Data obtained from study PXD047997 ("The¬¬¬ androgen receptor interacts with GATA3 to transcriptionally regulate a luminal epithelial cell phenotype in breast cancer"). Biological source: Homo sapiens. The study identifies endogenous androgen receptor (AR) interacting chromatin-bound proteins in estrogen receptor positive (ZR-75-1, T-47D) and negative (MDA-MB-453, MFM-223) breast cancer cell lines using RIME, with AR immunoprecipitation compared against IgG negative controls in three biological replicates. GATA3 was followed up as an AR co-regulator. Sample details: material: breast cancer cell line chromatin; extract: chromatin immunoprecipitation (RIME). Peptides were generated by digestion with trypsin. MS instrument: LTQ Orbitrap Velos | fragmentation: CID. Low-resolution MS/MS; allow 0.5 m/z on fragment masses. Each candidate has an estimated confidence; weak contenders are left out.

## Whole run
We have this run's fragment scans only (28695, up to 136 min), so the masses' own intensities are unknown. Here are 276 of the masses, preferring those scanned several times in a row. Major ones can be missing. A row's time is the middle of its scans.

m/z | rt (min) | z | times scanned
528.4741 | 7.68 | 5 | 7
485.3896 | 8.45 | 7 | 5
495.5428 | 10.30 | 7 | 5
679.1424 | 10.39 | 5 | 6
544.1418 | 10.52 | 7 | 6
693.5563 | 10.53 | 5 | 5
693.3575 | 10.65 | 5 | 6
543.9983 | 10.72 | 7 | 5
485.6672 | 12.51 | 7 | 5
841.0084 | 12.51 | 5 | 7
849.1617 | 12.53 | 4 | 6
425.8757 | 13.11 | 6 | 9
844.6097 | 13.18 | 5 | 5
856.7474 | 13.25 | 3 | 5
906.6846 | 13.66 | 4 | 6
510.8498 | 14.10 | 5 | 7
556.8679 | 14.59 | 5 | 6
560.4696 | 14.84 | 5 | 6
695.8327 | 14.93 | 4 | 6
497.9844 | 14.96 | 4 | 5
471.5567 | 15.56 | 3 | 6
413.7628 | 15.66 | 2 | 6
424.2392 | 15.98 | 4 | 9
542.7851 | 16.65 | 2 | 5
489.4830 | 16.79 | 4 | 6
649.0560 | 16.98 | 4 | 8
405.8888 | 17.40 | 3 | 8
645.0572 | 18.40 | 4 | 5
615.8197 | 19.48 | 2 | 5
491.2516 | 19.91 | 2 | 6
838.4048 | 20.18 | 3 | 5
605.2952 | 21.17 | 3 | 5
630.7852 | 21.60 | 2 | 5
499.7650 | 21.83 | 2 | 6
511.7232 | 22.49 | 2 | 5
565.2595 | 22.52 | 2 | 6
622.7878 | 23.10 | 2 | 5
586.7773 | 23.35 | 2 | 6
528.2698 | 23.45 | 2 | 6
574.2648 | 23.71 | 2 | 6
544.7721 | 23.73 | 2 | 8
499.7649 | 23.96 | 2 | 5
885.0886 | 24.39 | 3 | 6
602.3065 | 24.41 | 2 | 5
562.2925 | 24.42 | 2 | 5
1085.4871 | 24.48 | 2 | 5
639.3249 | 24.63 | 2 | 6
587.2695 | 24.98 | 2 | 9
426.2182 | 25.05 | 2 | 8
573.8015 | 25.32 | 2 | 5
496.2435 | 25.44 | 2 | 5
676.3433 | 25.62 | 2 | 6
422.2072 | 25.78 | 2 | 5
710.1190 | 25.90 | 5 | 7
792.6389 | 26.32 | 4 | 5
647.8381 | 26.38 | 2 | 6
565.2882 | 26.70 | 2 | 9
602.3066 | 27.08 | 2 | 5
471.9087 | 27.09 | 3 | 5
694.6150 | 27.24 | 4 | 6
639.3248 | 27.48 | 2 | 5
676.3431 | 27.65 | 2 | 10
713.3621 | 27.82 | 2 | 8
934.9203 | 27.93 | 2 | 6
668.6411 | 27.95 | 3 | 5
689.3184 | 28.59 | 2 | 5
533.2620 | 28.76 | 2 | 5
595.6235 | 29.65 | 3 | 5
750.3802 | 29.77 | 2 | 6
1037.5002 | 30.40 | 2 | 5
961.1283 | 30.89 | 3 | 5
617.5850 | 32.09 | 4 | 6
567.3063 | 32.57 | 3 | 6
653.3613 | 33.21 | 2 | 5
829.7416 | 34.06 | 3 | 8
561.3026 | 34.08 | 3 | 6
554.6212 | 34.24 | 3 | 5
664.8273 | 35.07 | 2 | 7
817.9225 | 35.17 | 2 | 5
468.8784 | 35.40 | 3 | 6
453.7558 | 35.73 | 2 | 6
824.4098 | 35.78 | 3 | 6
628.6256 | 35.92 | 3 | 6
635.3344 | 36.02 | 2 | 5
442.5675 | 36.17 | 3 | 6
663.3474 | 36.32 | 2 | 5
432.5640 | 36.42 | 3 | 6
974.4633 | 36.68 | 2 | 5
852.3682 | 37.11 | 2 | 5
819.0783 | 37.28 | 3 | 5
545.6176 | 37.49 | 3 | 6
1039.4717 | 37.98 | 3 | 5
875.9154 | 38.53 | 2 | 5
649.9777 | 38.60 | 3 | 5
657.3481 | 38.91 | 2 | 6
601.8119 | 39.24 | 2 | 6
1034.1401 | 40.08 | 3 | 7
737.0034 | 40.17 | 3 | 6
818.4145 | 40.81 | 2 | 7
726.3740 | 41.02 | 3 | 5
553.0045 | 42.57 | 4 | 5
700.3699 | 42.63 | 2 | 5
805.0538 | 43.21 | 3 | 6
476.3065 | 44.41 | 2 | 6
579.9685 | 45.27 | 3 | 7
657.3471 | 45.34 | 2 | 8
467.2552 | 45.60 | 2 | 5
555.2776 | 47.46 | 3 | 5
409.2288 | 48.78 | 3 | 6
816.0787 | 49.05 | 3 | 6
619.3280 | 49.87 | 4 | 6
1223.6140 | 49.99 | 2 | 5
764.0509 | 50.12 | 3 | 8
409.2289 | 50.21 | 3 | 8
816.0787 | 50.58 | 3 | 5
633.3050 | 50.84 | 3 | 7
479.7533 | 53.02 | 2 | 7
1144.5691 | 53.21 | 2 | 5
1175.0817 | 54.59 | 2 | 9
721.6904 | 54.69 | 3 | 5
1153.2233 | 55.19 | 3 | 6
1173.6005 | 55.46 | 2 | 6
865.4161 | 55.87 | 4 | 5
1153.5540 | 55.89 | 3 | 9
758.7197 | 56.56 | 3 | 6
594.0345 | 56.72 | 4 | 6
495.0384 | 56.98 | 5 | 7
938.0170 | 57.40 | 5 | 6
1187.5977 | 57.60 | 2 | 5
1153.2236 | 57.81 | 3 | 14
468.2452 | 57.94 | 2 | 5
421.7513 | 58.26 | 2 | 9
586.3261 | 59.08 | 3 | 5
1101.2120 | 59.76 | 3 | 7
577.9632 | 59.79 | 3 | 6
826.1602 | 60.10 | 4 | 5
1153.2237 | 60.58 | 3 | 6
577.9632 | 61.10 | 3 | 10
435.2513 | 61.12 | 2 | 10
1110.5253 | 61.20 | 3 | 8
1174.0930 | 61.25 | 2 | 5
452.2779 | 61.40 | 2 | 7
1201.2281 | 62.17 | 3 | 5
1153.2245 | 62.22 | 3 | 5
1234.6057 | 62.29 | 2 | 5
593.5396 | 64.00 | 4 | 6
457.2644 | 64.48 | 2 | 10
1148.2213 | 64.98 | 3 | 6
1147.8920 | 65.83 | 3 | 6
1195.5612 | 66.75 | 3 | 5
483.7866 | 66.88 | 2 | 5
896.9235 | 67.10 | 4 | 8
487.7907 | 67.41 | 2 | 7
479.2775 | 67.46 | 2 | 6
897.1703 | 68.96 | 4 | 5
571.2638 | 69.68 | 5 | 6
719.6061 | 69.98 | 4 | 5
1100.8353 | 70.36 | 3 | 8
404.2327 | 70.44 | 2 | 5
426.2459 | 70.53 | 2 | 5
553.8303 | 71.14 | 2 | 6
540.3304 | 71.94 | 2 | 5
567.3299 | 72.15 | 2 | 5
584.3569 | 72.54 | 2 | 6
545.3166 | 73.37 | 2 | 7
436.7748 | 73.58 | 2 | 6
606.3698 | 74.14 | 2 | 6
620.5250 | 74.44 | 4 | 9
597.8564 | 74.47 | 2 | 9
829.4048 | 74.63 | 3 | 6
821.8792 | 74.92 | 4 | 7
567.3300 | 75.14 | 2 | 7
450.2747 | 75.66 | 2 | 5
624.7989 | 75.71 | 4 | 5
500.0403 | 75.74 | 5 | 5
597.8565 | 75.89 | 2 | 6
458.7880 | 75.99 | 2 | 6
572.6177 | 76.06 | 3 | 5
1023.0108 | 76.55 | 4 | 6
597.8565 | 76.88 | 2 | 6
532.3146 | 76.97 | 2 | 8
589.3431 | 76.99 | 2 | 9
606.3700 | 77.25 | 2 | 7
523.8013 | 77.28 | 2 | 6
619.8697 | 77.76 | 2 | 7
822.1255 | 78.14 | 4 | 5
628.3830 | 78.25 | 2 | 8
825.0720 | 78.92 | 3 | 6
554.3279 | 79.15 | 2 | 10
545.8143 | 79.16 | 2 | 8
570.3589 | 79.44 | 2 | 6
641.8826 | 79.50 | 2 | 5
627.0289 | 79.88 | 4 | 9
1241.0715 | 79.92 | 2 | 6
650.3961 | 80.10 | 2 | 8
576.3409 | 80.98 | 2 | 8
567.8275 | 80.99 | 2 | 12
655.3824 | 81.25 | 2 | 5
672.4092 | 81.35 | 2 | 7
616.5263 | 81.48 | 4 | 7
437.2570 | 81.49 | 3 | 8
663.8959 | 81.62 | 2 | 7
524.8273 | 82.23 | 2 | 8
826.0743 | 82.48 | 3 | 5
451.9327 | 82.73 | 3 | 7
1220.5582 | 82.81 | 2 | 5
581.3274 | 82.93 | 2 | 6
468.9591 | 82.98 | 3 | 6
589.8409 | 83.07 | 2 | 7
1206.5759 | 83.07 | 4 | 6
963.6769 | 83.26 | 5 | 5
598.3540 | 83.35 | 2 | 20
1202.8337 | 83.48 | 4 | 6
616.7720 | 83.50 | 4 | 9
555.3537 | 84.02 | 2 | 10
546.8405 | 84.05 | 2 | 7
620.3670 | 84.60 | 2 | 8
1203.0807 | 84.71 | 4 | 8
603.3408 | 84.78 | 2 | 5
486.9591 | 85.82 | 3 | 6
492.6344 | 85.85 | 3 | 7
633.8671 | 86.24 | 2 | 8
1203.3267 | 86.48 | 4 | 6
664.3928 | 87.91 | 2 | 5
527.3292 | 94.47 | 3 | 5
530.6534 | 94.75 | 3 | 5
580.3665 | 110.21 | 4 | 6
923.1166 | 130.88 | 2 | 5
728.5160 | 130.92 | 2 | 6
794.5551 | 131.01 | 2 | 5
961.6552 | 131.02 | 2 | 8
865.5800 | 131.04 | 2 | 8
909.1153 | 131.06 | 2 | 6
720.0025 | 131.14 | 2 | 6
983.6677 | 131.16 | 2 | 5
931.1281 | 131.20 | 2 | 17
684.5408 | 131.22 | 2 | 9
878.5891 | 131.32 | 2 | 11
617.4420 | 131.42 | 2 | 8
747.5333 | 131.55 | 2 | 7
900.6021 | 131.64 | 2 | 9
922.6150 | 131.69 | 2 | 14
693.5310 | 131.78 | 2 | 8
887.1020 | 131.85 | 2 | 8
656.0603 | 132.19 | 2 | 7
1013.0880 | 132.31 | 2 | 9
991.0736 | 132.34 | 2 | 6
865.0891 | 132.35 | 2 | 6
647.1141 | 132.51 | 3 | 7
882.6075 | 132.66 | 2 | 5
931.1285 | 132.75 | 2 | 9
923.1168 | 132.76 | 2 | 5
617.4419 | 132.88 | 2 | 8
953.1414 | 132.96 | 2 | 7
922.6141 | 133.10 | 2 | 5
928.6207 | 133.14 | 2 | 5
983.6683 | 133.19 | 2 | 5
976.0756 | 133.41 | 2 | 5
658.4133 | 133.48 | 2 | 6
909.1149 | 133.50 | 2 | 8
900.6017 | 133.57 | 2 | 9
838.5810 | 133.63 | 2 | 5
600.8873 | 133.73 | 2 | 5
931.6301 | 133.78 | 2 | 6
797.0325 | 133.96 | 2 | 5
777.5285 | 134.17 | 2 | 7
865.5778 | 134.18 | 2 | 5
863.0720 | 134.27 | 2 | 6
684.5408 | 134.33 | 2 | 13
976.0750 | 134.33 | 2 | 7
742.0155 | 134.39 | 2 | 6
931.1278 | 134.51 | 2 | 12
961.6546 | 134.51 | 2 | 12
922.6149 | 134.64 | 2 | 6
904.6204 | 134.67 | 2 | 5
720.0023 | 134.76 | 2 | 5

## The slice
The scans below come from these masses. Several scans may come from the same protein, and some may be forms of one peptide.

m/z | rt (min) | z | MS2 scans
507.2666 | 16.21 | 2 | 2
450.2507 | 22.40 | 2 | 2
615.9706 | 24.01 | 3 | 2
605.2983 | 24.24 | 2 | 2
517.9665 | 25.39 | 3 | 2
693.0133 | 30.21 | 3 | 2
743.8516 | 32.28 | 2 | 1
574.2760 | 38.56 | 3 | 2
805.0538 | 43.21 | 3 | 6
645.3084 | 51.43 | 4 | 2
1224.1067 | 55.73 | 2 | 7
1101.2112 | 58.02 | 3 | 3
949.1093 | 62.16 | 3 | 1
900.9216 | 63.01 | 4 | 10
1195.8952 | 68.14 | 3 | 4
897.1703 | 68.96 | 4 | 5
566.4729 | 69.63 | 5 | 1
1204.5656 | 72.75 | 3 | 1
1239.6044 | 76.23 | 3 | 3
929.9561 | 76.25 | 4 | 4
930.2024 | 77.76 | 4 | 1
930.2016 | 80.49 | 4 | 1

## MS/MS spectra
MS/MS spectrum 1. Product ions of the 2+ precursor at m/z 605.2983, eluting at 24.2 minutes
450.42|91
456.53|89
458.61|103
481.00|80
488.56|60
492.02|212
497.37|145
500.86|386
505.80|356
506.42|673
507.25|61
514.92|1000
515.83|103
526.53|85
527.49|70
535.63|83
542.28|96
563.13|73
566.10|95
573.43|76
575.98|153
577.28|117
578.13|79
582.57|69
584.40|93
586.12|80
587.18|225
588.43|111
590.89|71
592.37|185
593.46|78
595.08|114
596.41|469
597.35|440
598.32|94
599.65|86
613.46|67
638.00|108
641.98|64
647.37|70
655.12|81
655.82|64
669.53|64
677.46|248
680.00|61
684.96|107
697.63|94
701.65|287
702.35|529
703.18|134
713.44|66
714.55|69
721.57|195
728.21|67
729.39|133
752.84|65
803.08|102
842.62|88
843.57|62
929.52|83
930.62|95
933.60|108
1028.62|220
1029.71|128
Best candidate: YLQAHTQSVY
Match confidence: fairly confident
Source protein: ETS domain-containing transcription factor ERF (ERF, P50548)
Fragment ions:
514.92  b9^2+ or y9-H2O^2+
596.41  p-H2O^2+
1028.62  b9
1029.71  b9 M+1
933.60  y8
842.62  b7
929.52  b8
714.55  b6
613.46  b5

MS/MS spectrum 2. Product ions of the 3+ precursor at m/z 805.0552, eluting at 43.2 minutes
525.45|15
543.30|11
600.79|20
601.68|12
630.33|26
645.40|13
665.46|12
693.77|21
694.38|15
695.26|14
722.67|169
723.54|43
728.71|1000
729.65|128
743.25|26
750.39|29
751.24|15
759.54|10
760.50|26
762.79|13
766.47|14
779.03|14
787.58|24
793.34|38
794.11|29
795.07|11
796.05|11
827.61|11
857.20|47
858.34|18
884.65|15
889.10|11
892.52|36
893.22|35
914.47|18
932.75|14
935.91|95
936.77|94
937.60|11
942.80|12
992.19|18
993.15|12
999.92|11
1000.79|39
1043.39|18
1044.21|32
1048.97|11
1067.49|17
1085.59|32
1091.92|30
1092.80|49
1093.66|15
Best candidate: DDPSQSANVLGEAQKLN[Deamidated]DSQAPK
Match confidence: tentative
Runners-up: DDPSQSANVLGEAQ[Deamidated]KLNDSQAPK, tentative; DDPSQSANVLGEAQKLNDSQ[Deamidated]APK, doubtful
Positional isomers that this scan does not fully resolve.
Source protein: Immunoglobulin G-binding protein A (spa, P38507, Staphylococcus aureus), a common contaminant
Fragment ions for the first candidate:
728.71  y21^3+
722.67  y21-H2O^3+
935.91  y18^2+
857.20  y16^2+
892.52  y17^2+
1085.59  b21^2+
750.39  y14^2+
760.50  y7
630.33  b6
600.79  y11^2+

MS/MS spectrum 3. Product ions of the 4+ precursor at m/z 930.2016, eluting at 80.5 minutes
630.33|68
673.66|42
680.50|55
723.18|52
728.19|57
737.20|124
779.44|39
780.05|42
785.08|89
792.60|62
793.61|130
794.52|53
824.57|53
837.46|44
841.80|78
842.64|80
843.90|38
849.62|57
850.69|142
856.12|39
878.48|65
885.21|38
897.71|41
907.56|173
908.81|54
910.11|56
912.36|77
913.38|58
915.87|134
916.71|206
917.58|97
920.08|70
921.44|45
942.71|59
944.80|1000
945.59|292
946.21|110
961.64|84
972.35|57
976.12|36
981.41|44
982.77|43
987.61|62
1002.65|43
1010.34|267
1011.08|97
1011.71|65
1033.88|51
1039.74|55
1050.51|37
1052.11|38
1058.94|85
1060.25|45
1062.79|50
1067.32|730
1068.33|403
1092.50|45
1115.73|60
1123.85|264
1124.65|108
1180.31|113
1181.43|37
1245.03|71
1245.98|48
Best candidate: FN[Deamidated]KDQQSAFYEILNMPNLNEEQRN[Deamidated]GFIQSLK
Match confidence: doubtful
Runners-up: FNKDQQ[Deamidated]SAFYEILNMPNLNEEQRN[Deamidated]GFIQSLK, doubtful; FNKDQ[Deamidated]QSAFYEILNMPNLNEEQRN[Deamidated]GFIQSLK, doubtful
Positional isomers that this scan does not fully resolve.
Source protein: Immunoglobulin G-binding protein A (spa, P38507, Staphylococcus aureus), a common contaminant, if the peptide is right
Fragment ions for the first candidate:
944.80  y16^2+
1067.32  b9
1068.33  b9 M+1
1010.34  y17^2+
1123.85  y19^2+
907.56  y8 or b15-NH3^2+
850.69  b14^2+
915.87  b15^2+
793.61  b13^2+
737.20  b12^2+
1180.31  y20^2+

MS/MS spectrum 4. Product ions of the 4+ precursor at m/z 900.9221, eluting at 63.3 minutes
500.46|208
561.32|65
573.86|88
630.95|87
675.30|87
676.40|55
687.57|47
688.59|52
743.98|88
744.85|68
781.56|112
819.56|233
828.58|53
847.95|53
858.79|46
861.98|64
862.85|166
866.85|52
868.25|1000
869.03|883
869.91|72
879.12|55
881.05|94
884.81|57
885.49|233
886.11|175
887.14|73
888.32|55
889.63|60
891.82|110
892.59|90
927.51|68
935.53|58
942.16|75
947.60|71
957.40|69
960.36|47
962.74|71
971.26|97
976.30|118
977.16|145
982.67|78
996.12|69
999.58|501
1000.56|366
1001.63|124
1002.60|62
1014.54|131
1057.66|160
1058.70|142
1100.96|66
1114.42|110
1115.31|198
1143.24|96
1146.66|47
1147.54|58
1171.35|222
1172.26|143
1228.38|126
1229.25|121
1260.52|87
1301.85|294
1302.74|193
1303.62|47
Best candidate: ADAQQN[Deamidated]KFNKDQQSAFYEILNM[Oxidation]PNLNEEQR
Match confidence: doubtful
Runners-up: ADAQQ[Deamidated]NKFNKDQQSAFYEILNM[Oxidation]PNLNEEQR, doubtful; ADAQ[Deamidated]QNKFNKDQQSAFYEILNM[Oxidation]PNLNEEQR, doubtful; ADAQQNKFN[Deamidated]KDQQSAFYEILNM[Oxidation]PNLNEEQR, doubtful
Positional isomers that this scan does not fully resolve.
Source protein: Immunoglobulin G-binding protein A (spa, P38507, Staphylococcus aureus), a common contaminant, if the peptide is right
Fragment ions for the first candidate:
868.25  b22^3+
999.58  y8
1000.56  y8 M+1
1301.85  b22^2+
885.49  y7-NH3
500.46  y8^2+
1014.54  b26^3+
1228.38  y20^2+ or b21^2+
976.30  b25^3+
1114.42  b19^2+
1143.24  b29^3+
573.86  b10^2+ or y9^2+
743.98  y12^2+
630.95  y10^2+
675.30  y5
1260.52  y10
561.32  y4

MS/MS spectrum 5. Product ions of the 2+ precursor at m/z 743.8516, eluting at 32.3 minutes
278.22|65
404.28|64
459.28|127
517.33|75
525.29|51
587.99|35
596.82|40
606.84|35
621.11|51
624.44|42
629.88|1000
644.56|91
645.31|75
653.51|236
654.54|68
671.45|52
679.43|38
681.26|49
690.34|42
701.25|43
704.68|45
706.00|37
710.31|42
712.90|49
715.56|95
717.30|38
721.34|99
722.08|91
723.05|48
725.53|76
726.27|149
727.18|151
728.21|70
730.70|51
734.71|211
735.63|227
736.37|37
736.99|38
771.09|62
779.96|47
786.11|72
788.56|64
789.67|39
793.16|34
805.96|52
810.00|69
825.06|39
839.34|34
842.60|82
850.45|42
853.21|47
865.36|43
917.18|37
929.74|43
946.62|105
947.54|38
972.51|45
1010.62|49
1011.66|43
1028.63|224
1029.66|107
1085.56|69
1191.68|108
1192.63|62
Best candidate: YLQAHTQSVYNY
Match confidence: confident
Source protein: ETS domain-containing transcription factor ERF (ERF, P50548)
Fragment ions:
653.51  b11^2+ or y11-H2O^2+
1028.63  b9
734.71  p-H2O^2+
459.28  y3 or b4-NH3
1191.68  b10
1029.66  b9 M+1
644.56  b11-H2O^2+
842.60  b7
645.31  y5
278.22  y2-H2O
1010.62  b9-H2O

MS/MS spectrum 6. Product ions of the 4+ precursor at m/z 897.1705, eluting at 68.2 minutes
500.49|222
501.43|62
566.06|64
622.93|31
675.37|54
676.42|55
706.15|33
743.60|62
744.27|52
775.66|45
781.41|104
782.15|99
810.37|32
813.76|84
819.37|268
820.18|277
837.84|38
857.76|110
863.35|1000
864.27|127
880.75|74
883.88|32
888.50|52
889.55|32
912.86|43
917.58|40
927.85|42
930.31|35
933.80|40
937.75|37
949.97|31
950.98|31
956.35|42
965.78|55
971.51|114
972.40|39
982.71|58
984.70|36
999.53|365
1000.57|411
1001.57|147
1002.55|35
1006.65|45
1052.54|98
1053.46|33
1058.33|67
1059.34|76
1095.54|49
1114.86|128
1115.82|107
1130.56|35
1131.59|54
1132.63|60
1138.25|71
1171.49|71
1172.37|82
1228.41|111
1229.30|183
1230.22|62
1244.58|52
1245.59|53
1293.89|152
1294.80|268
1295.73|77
Best candidate: ADAQQN[Deamidated]KFN[Deamidated]KDQQSAFYEILNMPNLNEEQR
Match confidence: doubtful
Runners-up: ADAQQ[Deamidated]N[Deamidated]KFNKDQQSAFYEILNMPNLNEEQR, doubtful; ADAQ[Deamidated]QN[Deamidated]KFNKDQQSAFYEILNMPNLNEEQR, doubtful; ADAQ[Deamidated]QNKFN[Deamidated]KDQQSAFYEILNMPNLNEEQR, doubtful
Positional isomers that this scan does not fully resolve.
Source protein: Immunoglobulin G-binding protein A (spa, P38507, Staphylococcus aureus), a common contaminant, if the peptide is right
Fragment ions for the first candidate:
863.35  b22^3+
999.53  y8
500.49  y8^2+
1293.89  b22^2+
1114.86  b19^2+
971.51  b25^3+
1228.41  b21^2+
781.41  b20^3+
1052.54  b27^3+
1172.37  y29^3+
675.37  y5

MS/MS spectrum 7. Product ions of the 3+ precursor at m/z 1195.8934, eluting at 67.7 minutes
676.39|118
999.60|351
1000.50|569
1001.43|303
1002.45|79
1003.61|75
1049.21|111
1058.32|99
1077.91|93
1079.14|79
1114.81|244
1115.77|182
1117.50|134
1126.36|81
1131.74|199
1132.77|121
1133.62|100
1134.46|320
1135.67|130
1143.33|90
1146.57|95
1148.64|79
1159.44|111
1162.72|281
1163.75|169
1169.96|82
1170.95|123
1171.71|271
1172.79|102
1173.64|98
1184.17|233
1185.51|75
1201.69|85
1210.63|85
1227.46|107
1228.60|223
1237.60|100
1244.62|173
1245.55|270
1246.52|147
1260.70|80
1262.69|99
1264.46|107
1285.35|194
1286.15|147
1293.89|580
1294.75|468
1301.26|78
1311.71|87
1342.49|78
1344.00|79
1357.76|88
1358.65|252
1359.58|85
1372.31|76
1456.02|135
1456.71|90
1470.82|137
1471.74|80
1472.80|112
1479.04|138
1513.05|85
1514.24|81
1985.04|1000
Best candidate: ADAQQN[Deamidated]KFNKDQQSAFYEILNMPNLN[Deamidated]EEQR
Match confidence: doubtful
Runners-up: ADAQ[Deamidated]QNKFNKDQQSAFYEILNMPNLN[Deamidated]EEQR, doubtful; ADAQQ[Deamidated]NKFNKDQQSAFYEILNMPNLN[Deamidated]EEQR, doubtful; ADAQQN[Deamidated]KFNKDQQSAFYEILNMPNLNEEQ[Deamidated]R, doubtful
Positional isomers that this scan does not fully resolve.
Source protein: Immunoglobulin G-binding protein A (spa, P38507, Staphylococcus aureus), a common contaminant, if the peptide is right
Fragment ions for the first candidate:
1293.89  b22^2+
1000.50  y8
1001.43  y8 M+1
1245.55  y10
1358.65  y11
1114.81  b19^2+
1131.74  y9
1244.62  b11-NH3
1246.52  y10 M+1
1479.04  y24^2+
1456.02  b25^2+
1170.95  b20^2+
1132.77  y9 M+1
676.39  y5
1049.21  b18-H2O^2+
1227.46  y10-H2O
1058.32  b18^2+
1146.57  b10
1513.05  b26^2+
1359.58  y11 M+1
1342.49  b23^2+

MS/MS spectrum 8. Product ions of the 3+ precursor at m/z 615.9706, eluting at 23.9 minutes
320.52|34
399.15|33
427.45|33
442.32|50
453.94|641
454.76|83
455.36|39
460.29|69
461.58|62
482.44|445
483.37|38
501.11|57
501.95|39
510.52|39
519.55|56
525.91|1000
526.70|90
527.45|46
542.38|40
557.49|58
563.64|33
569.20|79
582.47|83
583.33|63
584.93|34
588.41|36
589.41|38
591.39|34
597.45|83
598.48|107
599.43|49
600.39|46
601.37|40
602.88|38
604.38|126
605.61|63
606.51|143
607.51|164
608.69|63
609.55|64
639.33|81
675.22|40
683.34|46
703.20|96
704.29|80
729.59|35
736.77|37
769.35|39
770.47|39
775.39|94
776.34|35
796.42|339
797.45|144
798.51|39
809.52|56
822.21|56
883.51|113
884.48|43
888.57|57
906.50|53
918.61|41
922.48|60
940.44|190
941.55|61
Best candidate: TGP[Oxidation]P[Oxidation]GPSGISGPP[Oxidation]GPP[Oxidation]GPAGK
Match confidence: doubtful
Runners-up: TGPP[Oxidation]GP[Oxidation]SGISGPP[Oxidation]GPP[Oxidation]GPAGK, doubtful
Positional isomers that this scan does not fully resolve.
Source protein: Collagen alpha-2(I) chain (COL1A2, P08123), if the peptide is right
Fragment ions for the first candidate:
525.91  y12^2+
453.94  y10^2+
482.44  y11^2+
796.42  b9
940.44  b11
797.45  b9 M+1
604.38  b14^2+
883.51  b10
703.20  y16^2+
582.47  y13^2+
639.33  y7
941.55  b11 M+1
809.52  y9
906.50  y10
683.34  b8
884.48  b10 M+1
542.38  y6

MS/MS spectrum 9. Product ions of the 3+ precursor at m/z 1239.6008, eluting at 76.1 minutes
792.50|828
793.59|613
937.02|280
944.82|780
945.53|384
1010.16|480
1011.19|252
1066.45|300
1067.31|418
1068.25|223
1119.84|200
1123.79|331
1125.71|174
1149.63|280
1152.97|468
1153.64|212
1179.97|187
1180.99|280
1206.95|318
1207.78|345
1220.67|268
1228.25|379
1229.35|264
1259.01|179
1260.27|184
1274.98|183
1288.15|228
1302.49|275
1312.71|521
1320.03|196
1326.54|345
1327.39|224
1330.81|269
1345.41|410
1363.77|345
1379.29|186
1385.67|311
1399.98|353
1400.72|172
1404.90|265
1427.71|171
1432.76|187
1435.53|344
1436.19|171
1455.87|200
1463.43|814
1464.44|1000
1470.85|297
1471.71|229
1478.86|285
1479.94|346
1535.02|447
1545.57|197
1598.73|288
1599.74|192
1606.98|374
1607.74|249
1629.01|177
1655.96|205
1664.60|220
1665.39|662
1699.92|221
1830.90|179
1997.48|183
Best candidate: FNKDQQSAFYEILNMPNLNEEQRN[Deamidated]GFIQSLK
Match confidence: leaning
Source protein: Immunoglobulin G-binding protein A (spa, P38507, Staphylococcus aureus), a common contaminant, if the peptide is right
Fragment ions:
792.50  y7
1463.43  b24^2+
944.82  y16^2+
1010.16  y17^2+
1152.97  y29^3+
1067.31  y18^2+
1606.98  y27^2+
1399.98  y23^2+
1326.54  y22^2+
1435.53  y24^2+
1123.79  y19^2+
1066.45  b9
1478.86  y25^2+
1664.60  y28^2+
1432.76  y12-NH3
1179.97  y20^2+
1125.71  b19-H2O^2+

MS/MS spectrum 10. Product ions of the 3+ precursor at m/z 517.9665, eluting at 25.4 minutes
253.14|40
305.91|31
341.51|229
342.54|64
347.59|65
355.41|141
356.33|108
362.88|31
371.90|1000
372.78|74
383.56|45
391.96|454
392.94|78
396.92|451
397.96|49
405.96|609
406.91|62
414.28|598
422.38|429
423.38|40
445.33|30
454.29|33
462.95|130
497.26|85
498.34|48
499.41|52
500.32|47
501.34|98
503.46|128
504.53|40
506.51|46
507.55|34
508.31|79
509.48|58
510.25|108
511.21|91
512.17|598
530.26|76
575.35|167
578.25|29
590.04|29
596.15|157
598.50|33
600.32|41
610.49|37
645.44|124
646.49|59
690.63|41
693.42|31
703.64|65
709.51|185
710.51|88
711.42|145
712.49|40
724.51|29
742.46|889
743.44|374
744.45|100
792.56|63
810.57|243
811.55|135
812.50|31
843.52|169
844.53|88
Best candidate: RKPDIVTPN[Deamidated]GLNVK
Match confidence: fairly confident
Runners-up: RKPDIVTPNGLN[Deamidated]VK, doubtful
Positional isomers that this scan does not fully resolve.
Source protein: Glycogen [starch] synthase, muscle (GYS1, P13807)
Fragment ions for the first candidate:
371.90  y7^2+
742.46  y7
405.96  b7^2+
396.92  b7-H2O^2+
422.38  y8^2+
743.44  y7 M+1
810.57  b7
709.51  b6
843.52  y8
355.41  b6^2+
811.55  b7 M+1
462.95  y9-H2O^2+
645.44  y6
710.51  b6 M+1
844.53  y8 M+1
497.26  b4
703.64  b13^2+
792.56  b7-H2O
646.49  y6 M+1
610.49  b5
454.29  b8^2+

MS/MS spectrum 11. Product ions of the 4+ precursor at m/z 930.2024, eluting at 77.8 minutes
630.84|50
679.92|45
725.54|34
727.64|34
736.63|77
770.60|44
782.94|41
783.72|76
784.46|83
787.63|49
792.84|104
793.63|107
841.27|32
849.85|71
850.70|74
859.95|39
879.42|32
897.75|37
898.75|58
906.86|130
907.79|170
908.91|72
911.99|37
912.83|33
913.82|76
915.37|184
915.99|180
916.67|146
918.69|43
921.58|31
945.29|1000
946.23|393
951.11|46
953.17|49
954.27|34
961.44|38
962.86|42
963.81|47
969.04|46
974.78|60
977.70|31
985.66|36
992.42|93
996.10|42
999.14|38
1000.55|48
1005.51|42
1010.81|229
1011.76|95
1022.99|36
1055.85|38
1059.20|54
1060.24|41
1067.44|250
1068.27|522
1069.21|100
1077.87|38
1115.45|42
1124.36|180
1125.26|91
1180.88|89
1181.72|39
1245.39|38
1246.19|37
Best candidate: FNKDQQSAFYEILNMPNLNEEQRN[Deamidated]GFIQ[Deamidated]SLK
Match confidence: tentative
Runners-up: FNKDQQSAFYEILNMPNLN[Deamidated]EEQRN[Deamidated]GFIQSLK, doubtful; FNKDQQSAFYEILNMPNLN[Deamidated]EEQRNGFIQ[Deamidated]SLK, doubtful; FNKDQQSAFYEILNMPNLNEEQ[Deamidated]RN[Deamidated]GFIQSLK, doubtful
Positional isomers that this scan does not fully resolve.
Source protein: Immunoglobulin G-binding protein A (spa, P38507, Staphylococcus aureus), a common contaminant, if the peptide is right
Fragment ions for the first candidate:
945.29  y16^2+
1010.81  y17^2+
1124.36  y19^2+
906.86  b15-H2O^2+
793.63  y7
1180.88  y20^2+

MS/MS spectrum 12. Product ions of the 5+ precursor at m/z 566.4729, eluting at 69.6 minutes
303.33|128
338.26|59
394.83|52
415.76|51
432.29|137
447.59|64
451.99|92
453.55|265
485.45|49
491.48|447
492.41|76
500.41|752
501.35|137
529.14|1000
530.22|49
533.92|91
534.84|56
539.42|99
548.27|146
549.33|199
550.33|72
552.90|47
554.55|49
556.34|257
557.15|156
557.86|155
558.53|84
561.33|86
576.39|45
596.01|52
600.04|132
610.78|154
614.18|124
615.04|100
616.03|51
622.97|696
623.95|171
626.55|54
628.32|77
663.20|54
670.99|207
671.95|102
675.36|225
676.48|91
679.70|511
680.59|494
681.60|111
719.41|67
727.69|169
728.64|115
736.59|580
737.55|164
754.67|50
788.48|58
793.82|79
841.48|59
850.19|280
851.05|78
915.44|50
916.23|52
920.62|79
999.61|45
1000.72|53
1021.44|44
Best candidate: FNKDQQSAFYEILNMPNLNEEQR
Match confidence: confident
Source protein: Immunoglobulin G-binding protein A (spa, P38507, Staphylococcus aureus), a common contaminant
Fragment ions:
500.41  y8^2+
622.97  y10^2+
736.59  b12^2+
679.70  y11^2+ or b11^2+
850.19  b14^2+
675.36  y5
432.29  y3
303.33  y2
451.99  y7^2+
533.92  b9^2+
676.48  y5 M+1
561.33  y4
338.26  y5^2+
788.48  y6
394.83  y6^2+
915.44  b15^2+
999.61  y8

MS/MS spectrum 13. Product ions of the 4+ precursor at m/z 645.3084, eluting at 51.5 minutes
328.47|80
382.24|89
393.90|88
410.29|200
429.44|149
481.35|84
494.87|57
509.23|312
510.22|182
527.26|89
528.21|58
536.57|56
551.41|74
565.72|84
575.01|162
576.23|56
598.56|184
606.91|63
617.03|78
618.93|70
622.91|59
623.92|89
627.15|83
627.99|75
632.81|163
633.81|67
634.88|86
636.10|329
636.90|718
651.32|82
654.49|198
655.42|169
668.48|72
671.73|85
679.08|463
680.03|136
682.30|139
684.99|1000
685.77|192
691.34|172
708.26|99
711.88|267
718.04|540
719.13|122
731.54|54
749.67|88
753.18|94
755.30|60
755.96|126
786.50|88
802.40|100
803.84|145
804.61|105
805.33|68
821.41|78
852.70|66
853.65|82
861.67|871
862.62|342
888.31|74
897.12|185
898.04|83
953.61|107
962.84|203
Best candidate: ENALVQMADGNQAQLAMSHLN[Deamidated]GHK
Match confidence: leaning
Runners-up: ENALVQMADGNQAQ[Deamidated]LAMSHLNGHK, doubtful
Positional isomers that this scan does not fully resolve.
Source protein: Polypyrimidine tract-binding protein 1 (PTBP1, P26599)
Fragment ions for the first candidate:
684.99  y19^3+
861.67  y16^2+
718.04  y20^3+ or y13^2+
636.10  b12^2+
509.23  b5-H2O
962.84  y18^2+
410.29  b4-H2O
654.49  y12^2+
897.12  y17^2+
598.56  y17^3+
803.84  y15^2+
527.26  b5
786.50  b7
671.73  b13^2+
551.41  y5-H2O
618.93  y11^2+

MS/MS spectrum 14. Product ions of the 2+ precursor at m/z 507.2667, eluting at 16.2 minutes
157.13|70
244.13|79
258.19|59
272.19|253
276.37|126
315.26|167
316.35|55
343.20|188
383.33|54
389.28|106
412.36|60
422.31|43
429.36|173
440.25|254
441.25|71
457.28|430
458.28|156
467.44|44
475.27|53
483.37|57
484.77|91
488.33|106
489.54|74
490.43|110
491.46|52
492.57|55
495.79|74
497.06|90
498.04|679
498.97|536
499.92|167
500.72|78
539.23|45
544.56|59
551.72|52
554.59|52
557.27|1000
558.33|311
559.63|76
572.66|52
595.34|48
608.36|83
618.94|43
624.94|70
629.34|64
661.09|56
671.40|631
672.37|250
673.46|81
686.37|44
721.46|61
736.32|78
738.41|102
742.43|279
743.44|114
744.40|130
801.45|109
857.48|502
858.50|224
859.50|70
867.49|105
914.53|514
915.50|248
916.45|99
Best candidate: VGDANPALQ[Deamidated]K
Match confidence: confident
Source protein: Carbonic anhydrase 2 (CA2, P00921, Bos taurus), a common contaminant
Fragment ions:
557.27  y5
498.04  p-H2O^2+
671.40  y6
914.53  y9
857.48  y8
457.28  b5
558.33  y5 M+1
742.43  y7
440.25  b5-NH3
272.19  b3
672.37  y6 M+1
915.50  y9 M+1
858.50  y8 M+1
343.20  b4
429.36  y8^2+
315.26  a4
458.28  b5 M+1
743.44  y7 M+1
389.28  y3
867.49  b9
738.41  b8
608.36  b7-NH3
244.13  a3
441.25  b5-NH3 M+1
157.13  b2
721.46  b8-NH3
258.19  y2-H2O

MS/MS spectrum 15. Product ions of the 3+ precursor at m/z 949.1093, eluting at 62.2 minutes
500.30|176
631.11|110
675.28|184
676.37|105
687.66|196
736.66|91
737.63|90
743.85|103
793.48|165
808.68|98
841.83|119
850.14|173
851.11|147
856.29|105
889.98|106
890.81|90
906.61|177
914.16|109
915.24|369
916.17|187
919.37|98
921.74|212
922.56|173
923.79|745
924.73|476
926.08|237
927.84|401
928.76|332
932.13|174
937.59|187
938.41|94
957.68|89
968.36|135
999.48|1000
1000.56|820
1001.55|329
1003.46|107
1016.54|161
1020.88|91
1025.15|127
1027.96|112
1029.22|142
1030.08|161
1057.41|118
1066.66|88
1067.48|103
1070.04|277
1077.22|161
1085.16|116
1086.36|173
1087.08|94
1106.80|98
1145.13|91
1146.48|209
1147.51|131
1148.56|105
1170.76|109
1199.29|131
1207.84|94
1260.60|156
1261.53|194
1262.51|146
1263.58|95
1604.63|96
Best candidate: FN[Deamidated]KDQQSAFYEILNM[Oxidation]PNLNEEQR
Match confidence: tentative
Runners-up: FNKDQQ[Deamidated]SAFYEILNM[Oxidation]PNLNEEQR, doubtful; FNKDQ[Deamidated]QSAFYEILNM[Oxidation]PNLNEEQR, doubtful
Positional isomers that this scan does not fully resolve.
Source protein: Immunoglobulin G-binding protein A (spa, P38507, Staphylococcus aureus), a common contaminant
Fragment ions for the first candidate:
999.48  y8
923.79  b15^2+
1146.48  y9
687.66  y11^2+
675.28  y5
500.30  y8^2+
1086.36  b18^2+
793.48  b13^2+
1077.22  b18-H2O^2+
1260.60  y10
1147.51  y9 M+1
1170.76  y19^2+
889.98  y14^2+
676.37  y5 M+1
743.85  y12^2+
1067.48  b9
808.68  y13^2+
1106.80  y18^2+
1207.84  b20^2+

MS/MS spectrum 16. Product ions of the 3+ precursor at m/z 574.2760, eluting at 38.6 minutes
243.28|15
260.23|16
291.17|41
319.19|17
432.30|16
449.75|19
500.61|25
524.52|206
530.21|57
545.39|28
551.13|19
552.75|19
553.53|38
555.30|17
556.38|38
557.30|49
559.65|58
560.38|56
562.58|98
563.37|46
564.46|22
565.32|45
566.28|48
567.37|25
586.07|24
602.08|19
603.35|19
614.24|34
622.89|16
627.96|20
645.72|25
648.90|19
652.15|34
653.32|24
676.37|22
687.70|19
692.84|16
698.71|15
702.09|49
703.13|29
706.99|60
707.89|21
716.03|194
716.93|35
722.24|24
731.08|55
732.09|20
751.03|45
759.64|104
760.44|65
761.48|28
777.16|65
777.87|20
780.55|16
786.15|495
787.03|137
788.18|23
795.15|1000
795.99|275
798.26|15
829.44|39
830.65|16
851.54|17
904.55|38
Best candidate: NGFIQSLKDDPSQSAN
Match confidence: confident
Source protein: Immunoglobulin G-binding protein A (spa, P38507, Staphylococcus aureus), a common contaminant
Fragment ions:
795.15  b15^2+
786.15  b15-H2O^2+
716.03  b13^2+
759.64  b14^2+
560.38  b5
702.09  y13^2+

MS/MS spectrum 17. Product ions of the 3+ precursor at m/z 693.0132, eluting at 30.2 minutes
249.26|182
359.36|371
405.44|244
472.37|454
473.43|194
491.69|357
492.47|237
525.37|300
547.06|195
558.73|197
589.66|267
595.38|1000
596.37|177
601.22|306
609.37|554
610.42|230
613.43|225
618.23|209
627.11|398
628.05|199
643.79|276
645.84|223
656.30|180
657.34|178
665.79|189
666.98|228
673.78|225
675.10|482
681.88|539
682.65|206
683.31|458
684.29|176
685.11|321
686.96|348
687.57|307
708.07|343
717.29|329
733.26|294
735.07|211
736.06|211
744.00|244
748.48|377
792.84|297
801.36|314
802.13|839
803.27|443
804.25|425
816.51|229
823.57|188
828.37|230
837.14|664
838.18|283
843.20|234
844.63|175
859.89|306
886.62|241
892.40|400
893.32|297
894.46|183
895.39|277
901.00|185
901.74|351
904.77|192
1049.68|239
Best candidate: YLQAHTQSVYNYHLSPR
Match confidence: confident
Source protein: ETS domain-containing transcription factor ERF (ERF, P50548)
Fragment ions:
837.14  y14^2+
609.37  y5
472.37  y4
359.36  y3
801.36  y13^2+
601.22  y15^3+
859.89  b14^2+
525.37  y8^2+
733.26  y12^2+
405.44  b3
886.62  y7
1049.68  y8
610.42  y5 M+1
613.43  b5
735.07  b12^2+
618.23  y10^2+
473.43  y4 M+1
901.00  y15^2+
249.26  a2

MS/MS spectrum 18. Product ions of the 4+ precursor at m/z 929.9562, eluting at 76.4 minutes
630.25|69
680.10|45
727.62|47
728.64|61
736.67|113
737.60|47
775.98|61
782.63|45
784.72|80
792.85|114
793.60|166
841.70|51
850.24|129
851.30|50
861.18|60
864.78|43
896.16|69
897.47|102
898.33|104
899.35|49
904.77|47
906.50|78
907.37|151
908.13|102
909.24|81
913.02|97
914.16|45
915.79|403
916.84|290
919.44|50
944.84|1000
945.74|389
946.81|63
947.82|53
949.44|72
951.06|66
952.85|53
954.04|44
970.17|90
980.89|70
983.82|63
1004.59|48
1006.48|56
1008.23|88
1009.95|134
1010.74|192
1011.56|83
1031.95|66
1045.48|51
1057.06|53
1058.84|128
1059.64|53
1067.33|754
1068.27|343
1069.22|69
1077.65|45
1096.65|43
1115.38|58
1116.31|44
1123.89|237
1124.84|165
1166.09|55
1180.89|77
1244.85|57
Best candidate: FNKDQQSAFYEILNMPNLNEEQRNGFIQ[Deamidated]SLK
Match confidence: doubtful
Runners-up: FNKDQQSAFYEILNMPNLNEEQRN[Deamidated]GFIQSLK, doubtful; FNKDQQSAFYEILNMPNLN[Deamidated]EEQRNGFIQSLK, doubtful; FNKDQQSAFYEILNMPNLNEEQ[Deamidated]RNGFIQSLK, doubtful
Positional isomers that this scan does not fully resolve.
Source protein: Immunoglobulin G-binding protein A (spa, P38507, Staphylococcus aureus), a common contaminant
Fragment ions for the first candidate:
944.84  y16^2+
1067.33  y18^2+
915.79  b15^2+
1123.89  y19^2+
793.60  y7
907.37  y8 or b15-NH3^2+
1009.95  y17^2+
850.24  b14^2+
736.67  y6 or b12^2+
896.16  y15^2+
1244.85  y21^2+
919.44  b8
1077.65  b18^2+

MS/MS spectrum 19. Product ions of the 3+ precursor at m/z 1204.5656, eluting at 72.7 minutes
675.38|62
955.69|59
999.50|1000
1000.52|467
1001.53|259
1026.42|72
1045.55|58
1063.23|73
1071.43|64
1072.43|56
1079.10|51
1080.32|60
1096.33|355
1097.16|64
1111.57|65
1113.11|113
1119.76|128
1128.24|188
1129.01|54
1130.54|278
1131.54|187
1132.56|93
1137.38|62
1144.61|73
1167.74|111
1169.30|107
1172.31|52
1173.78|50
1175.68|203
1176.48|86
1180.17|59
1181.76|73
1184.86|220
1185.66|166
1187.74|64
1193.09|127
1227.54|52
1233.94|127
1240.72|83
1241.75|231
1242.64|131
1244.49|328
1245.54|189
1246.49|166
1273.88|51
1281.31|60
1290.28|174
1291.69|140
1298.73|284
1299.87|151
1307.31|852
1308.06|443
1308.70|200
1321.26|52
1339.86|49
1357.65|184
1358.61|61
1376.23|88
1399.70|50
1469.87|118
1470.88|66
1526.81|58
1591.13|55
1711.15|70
Best candidate: no reliable match

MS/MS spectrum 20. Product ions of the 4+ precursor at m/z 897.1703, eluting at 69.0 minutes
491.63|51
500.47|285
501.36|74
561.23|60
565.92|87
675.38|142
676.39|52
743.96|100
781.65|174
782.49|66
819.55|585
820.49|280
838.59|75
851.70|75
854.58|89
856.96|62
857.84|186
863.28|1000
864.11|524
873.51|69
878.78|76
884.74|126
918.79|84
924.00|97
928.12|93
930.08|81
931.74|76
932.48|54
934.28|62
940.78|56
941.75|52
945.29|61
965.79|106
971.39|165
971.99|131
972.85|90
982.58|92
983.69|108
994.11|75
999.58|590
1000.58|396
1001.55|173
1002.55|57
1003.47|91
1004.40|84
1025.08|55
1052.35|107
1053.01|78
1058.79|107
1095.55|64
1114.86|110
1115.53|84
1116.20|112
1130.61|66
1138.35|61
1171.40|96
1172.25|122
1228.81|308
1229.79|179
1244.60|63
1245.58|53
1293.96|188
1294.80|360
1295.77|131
Best candidate: ADAQQN[Deamidated]KFN[Deamidated]KDQQSAFYEILNMPNLNEEQR
Match confidence: doubtful
Runners-up: ADAQQN[Deamidated]KFNKDQQ[Deamidated]SAFYEILNMPNLNEEQR, doubtful; ADAQQN[Deamidated]KFNKDQ[Deamidated]QSAFYEILNMPNLNEEQR, doubtful; ADAQQ[Deamidated]N[Deamidated]KFNKDQQSAFYEILNMPNLNEEQR, doubtful
Positional isomers that this scan does not fully resolve.
Source protein: Immunoglobulin G-binding protein A (spa, P38507, Staphylococcus aureus), a common contaminant, if the peptide is right
Fragment ions for the first candidate:
863.28  b22^3+
999.58  y8
819.55  b21^3+
1000.58  y8 M+1
1228.81  b21^2+
500.47  y8^2+
1293.96  b22^2+
781.65  b20^3+
971.39  b25^3+
675.38  y5
1114.86  b19^2+
1058.79  b18^2+
1052.35  b27^3+
743.96  b19^3+
994.11  b17^2+
561.23  y4
676.39  y5 M+1

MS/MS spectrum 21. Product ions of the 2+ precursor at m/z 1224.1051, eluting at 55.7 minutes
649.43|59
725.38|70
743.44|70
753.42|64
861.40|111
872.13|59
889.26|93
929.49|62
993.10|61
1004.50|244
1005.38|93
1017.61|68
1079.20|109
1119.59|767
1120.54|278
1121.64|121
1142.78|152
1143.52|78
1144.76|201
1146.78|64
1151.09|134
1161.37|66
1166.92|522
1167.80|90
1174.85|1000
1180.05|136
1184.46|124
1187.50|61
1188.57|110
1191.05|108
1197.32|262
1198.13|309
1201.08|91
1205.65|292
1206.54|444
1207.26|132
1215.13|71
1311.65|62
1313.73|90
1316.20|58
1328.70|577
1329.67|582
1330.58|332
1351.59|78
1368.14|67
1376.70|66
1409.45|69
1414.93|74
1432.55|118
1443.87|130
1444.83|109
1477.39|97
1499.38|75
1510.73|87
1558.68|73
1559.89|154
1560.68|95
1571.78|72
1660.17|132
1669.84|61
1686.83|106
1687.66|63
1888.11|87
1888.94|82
Best candidate: N[Deamidated]GFIQSLKDDPSQSANVLGEAQK
Match confidence: leaning
Runners-up: NGFIQ[Deamidated]SLKDDPSQSANVLGEAQK, doubtful
Positional isomers that this scan does not fully resolve.
Source protein: Immunoglobulin G-binding protein A (spa, P38507, Staphylococcus aureus), a common contaminant
Fragment ions for the first candidate:
1119.59  b10
1329.67  y13 M+1
1328.70  y13
1166.92  y22^2+
1120.54  b10 M+1
1004.50  b9
1144.76  y11
1151.09  b22^2+
1443.87  y14
861.40  a8
1188.57  a11
1444.83  y14 M+1
1686.83  y16 or b16-NH3
1005.38  b9 M+1
1558.68  y15
1571.78  b15-H2O
1215.13  p-H2O^2+
743.44  b7-H2O
1311.65  y13-NH3
929.49  y9
1669.84  y16-NH3

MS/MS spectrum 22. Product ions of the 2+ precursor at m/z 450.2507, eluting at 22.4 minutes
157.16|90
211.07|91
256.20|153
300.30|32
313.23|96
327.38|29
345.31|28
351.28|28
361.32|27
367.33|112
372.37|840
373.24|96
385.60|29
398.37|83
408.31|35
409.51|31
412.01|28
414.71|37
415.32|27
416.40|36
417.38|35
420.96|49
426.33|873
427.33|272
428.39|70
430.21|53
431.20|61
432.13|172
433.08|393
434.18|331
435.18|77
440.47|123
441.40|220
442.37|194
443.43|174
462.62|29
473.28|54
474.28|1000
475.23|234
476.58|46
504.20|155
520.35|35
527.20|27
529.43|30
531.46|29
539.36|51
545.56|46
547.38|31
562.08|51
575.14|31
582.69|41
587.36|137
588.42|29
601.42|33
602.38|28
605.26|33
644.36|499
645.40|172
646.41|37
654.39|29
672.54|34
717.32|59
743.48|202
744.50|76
Best candidate: RPGDLN[Deamidated]VK
Match confidence: fairly confident
Source protein: SWI/SNF-related matrix-associated actin-dependent regulator of chromatin subfamily D member 2 (SMARCD2, Q92925)
Fragment ions:
474.28  y4
426.33  b4
372.37  y7^2+
427.33  b4 M+1
475.23  y4 M+1
441.40  p-H2O^2+
743.48  y7
744.50  y7 M+1
539.36  b5
408.31  b4-H2O
654.39  b6
361.32  y3

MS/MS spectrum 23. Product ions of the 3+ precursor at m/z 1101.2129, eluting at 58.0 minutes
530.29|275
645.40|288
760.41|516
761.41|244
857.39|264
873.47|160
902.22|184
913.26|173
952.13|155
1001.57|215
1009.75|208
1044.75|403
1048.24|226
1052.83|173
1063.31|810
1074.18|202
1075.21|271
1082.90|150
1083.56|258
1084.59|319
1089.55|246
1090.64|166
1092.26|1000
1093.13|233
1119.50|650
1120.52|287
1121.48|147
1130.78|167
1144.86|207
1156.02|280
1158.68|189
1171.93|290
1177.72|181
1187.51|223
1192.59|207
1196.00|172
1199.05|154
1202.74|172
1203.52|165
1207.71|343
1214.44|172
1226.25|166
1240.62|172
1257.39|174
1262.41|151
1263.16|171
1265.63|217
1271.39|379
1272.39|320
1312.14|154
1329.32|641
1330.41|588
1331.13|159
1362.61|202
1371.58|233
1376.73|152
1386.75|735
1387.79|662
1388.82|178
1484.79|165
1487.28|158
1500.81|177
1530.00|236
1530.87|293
Best candidate: NGFIQSLKDDPSQSANVLGEAQ[Deamidated]KLN[Deamidated]DSQAPK
Match confidence: leaning
Runners-up: N[Deamidated]GFIQSLKDDPSQSANVLGEAQKLN[Deamidated]DSQAPK, doubtful
Positional isomers that this scan does not fully resolve.
Source protein: Immunoglobulin G-binding protein A (spa, P38507, Staphylococcus aureus), a common contaminant
Fragment ions for the first candidate:
1063.31  y30^3+
1386.75  b26^2+
1329.32  b25^2+
760.41  y7 or b7
1271.39  y24^2+ or b24^2+
1207.71  y23^2+
645.40  y6
530.29  y5
857.39  y16^2+
1530.00  b29^2+
1371.58  y26^2+
1001.57  y9
1500.81  y14
873.47  y8

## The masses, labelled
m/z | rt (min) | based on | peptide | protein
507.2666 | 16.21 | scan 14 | VGDANPALQ[Deamidated]K | CA2 of Bos taurus, a contaminant
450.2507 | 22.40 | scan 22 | RPGDLN[Deamidated]VK | SMARCD2
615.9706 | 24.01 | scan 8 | TGP[Oxidation]P[Oxidation]GPSGISGPP[Oxidation]GPP[Oxidation]GPAGK (only a guess) | COL1A2, if the peptide is right
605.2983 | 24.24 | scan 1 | YLQAHTQSVY | ERF
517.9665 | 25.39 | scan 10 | RKPDIVTPN[Deamidated]GLNVK (site uncertain) | GYS1
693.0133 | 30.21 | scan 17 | YLQAHTQSVYNYHLSPR | ERF
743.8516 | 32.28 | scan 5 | YLQAHTQSVYNY | ERF
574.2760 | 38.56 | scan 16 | NGFIQSLKDDPSQSAN | spa of Staphylococcus aureus, a contaminant
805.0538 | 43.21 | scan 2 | DDPSQSANVLGEAQKLN[Deamidated]DSQAPK (site uncertain) | spa of Staphylococcus aureus, a contaminant
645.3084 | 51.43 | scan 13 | ENALVQMADGNQAQLAMSHLN[Deamidated]GHK (site uncertain) | PTBP1
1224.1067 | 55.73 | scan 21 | N[Deamidated]GFIQSLKDDPSQSANVLGEAQK (site uncertain) | spa of Staphylococcus aureus, a contaminant
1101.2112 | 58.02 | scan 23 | NGFIQSLKDDPSQSANVLGEAQ[Deamidated]KLN[Deamidated]DSQAPK (site uncertain) | spa of Staphylococcus aureus, a contaminant
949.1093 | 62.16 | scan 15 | FN[Deamidated]KDQQSAFYEILNM[Oxidation]PNLNEEQR (site uncertain) | spa of Staphylococcus aureus, a contaminant
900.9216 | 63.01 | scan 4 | ADAQQN[Deamidated]KFNKDQQSAFYEILNM[Oxidation]PNLNEEQR (only a guess) | spa of Staphylococcus aureus, a contaminant, if the peptide is right
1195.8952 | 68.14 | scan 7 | ADAQQN[Deamidated]KFNKDQQSAFYEILNMPNLN[Deamidated]EEQR (only a guess) | spa of Staphylococcus aureus, a contaminant, if the peptide is right
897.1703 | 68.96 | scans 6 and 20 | ADAQQN[Deamidated]KFN[Deamidated]KDQQSAFYEILNMPNLNEEQR (only a guess) | spa of Staphylococcus aureus, a contaminant, if the peptide is right
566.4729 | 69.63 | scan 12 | FNKDQQSAFYEILNMPNLNEEQR | spa of Staphylococcus aureus, a contaminant
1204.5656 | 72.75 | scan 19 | not assigned | -
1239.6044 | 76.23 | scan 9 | FNKDQQSAFYEILNMPNLNEEQRN[Deamidated]GFIQSLK (uncertain) | spa of Staphylococcus aureus, a contaminant, if the peptide is right
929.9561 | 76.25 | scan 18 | FNKDQQSAFYEILNMPNLNEEQRNGFIQ[Deamidated]SLK (site uncertain) | spa of Staphylococcus aureus, a contaminant
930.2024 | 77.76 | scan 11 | FNKDQQSAFYEILNMPNLNEEQRN[Deamidated]GFIQ[Deamidated]SLK (only a guess) | spa of Staphylococcus aureus, a contaminant, if the peptide is right
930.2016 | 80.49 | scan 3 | FN[Deamidated]KDQQSAFYEILNMPNLNEEQRN[Deamidated]GFIQSLK (only a guess) | spa of Staphylococcus aureus, a contaminant, if the peptide is right

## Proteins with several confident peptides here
- Scans 1, 5 and 17: 3 peptides of ETS domain-containing transcription factor ERF (ERF, P50548). These scans cover residues 313-329 of its 548 residues.
- Scans 2, 12, 15, 16, 18, 21 and 23: 6 peptides of Immunoglobulin G-binding protein A (spa, P38507, Staphylococcus aureus), a common contaminant. These scans cover residues 62-92 and 100-130 of its 508 residues. Scans 3, 4, 6, 7, 9, 11 and 20 may belong here too.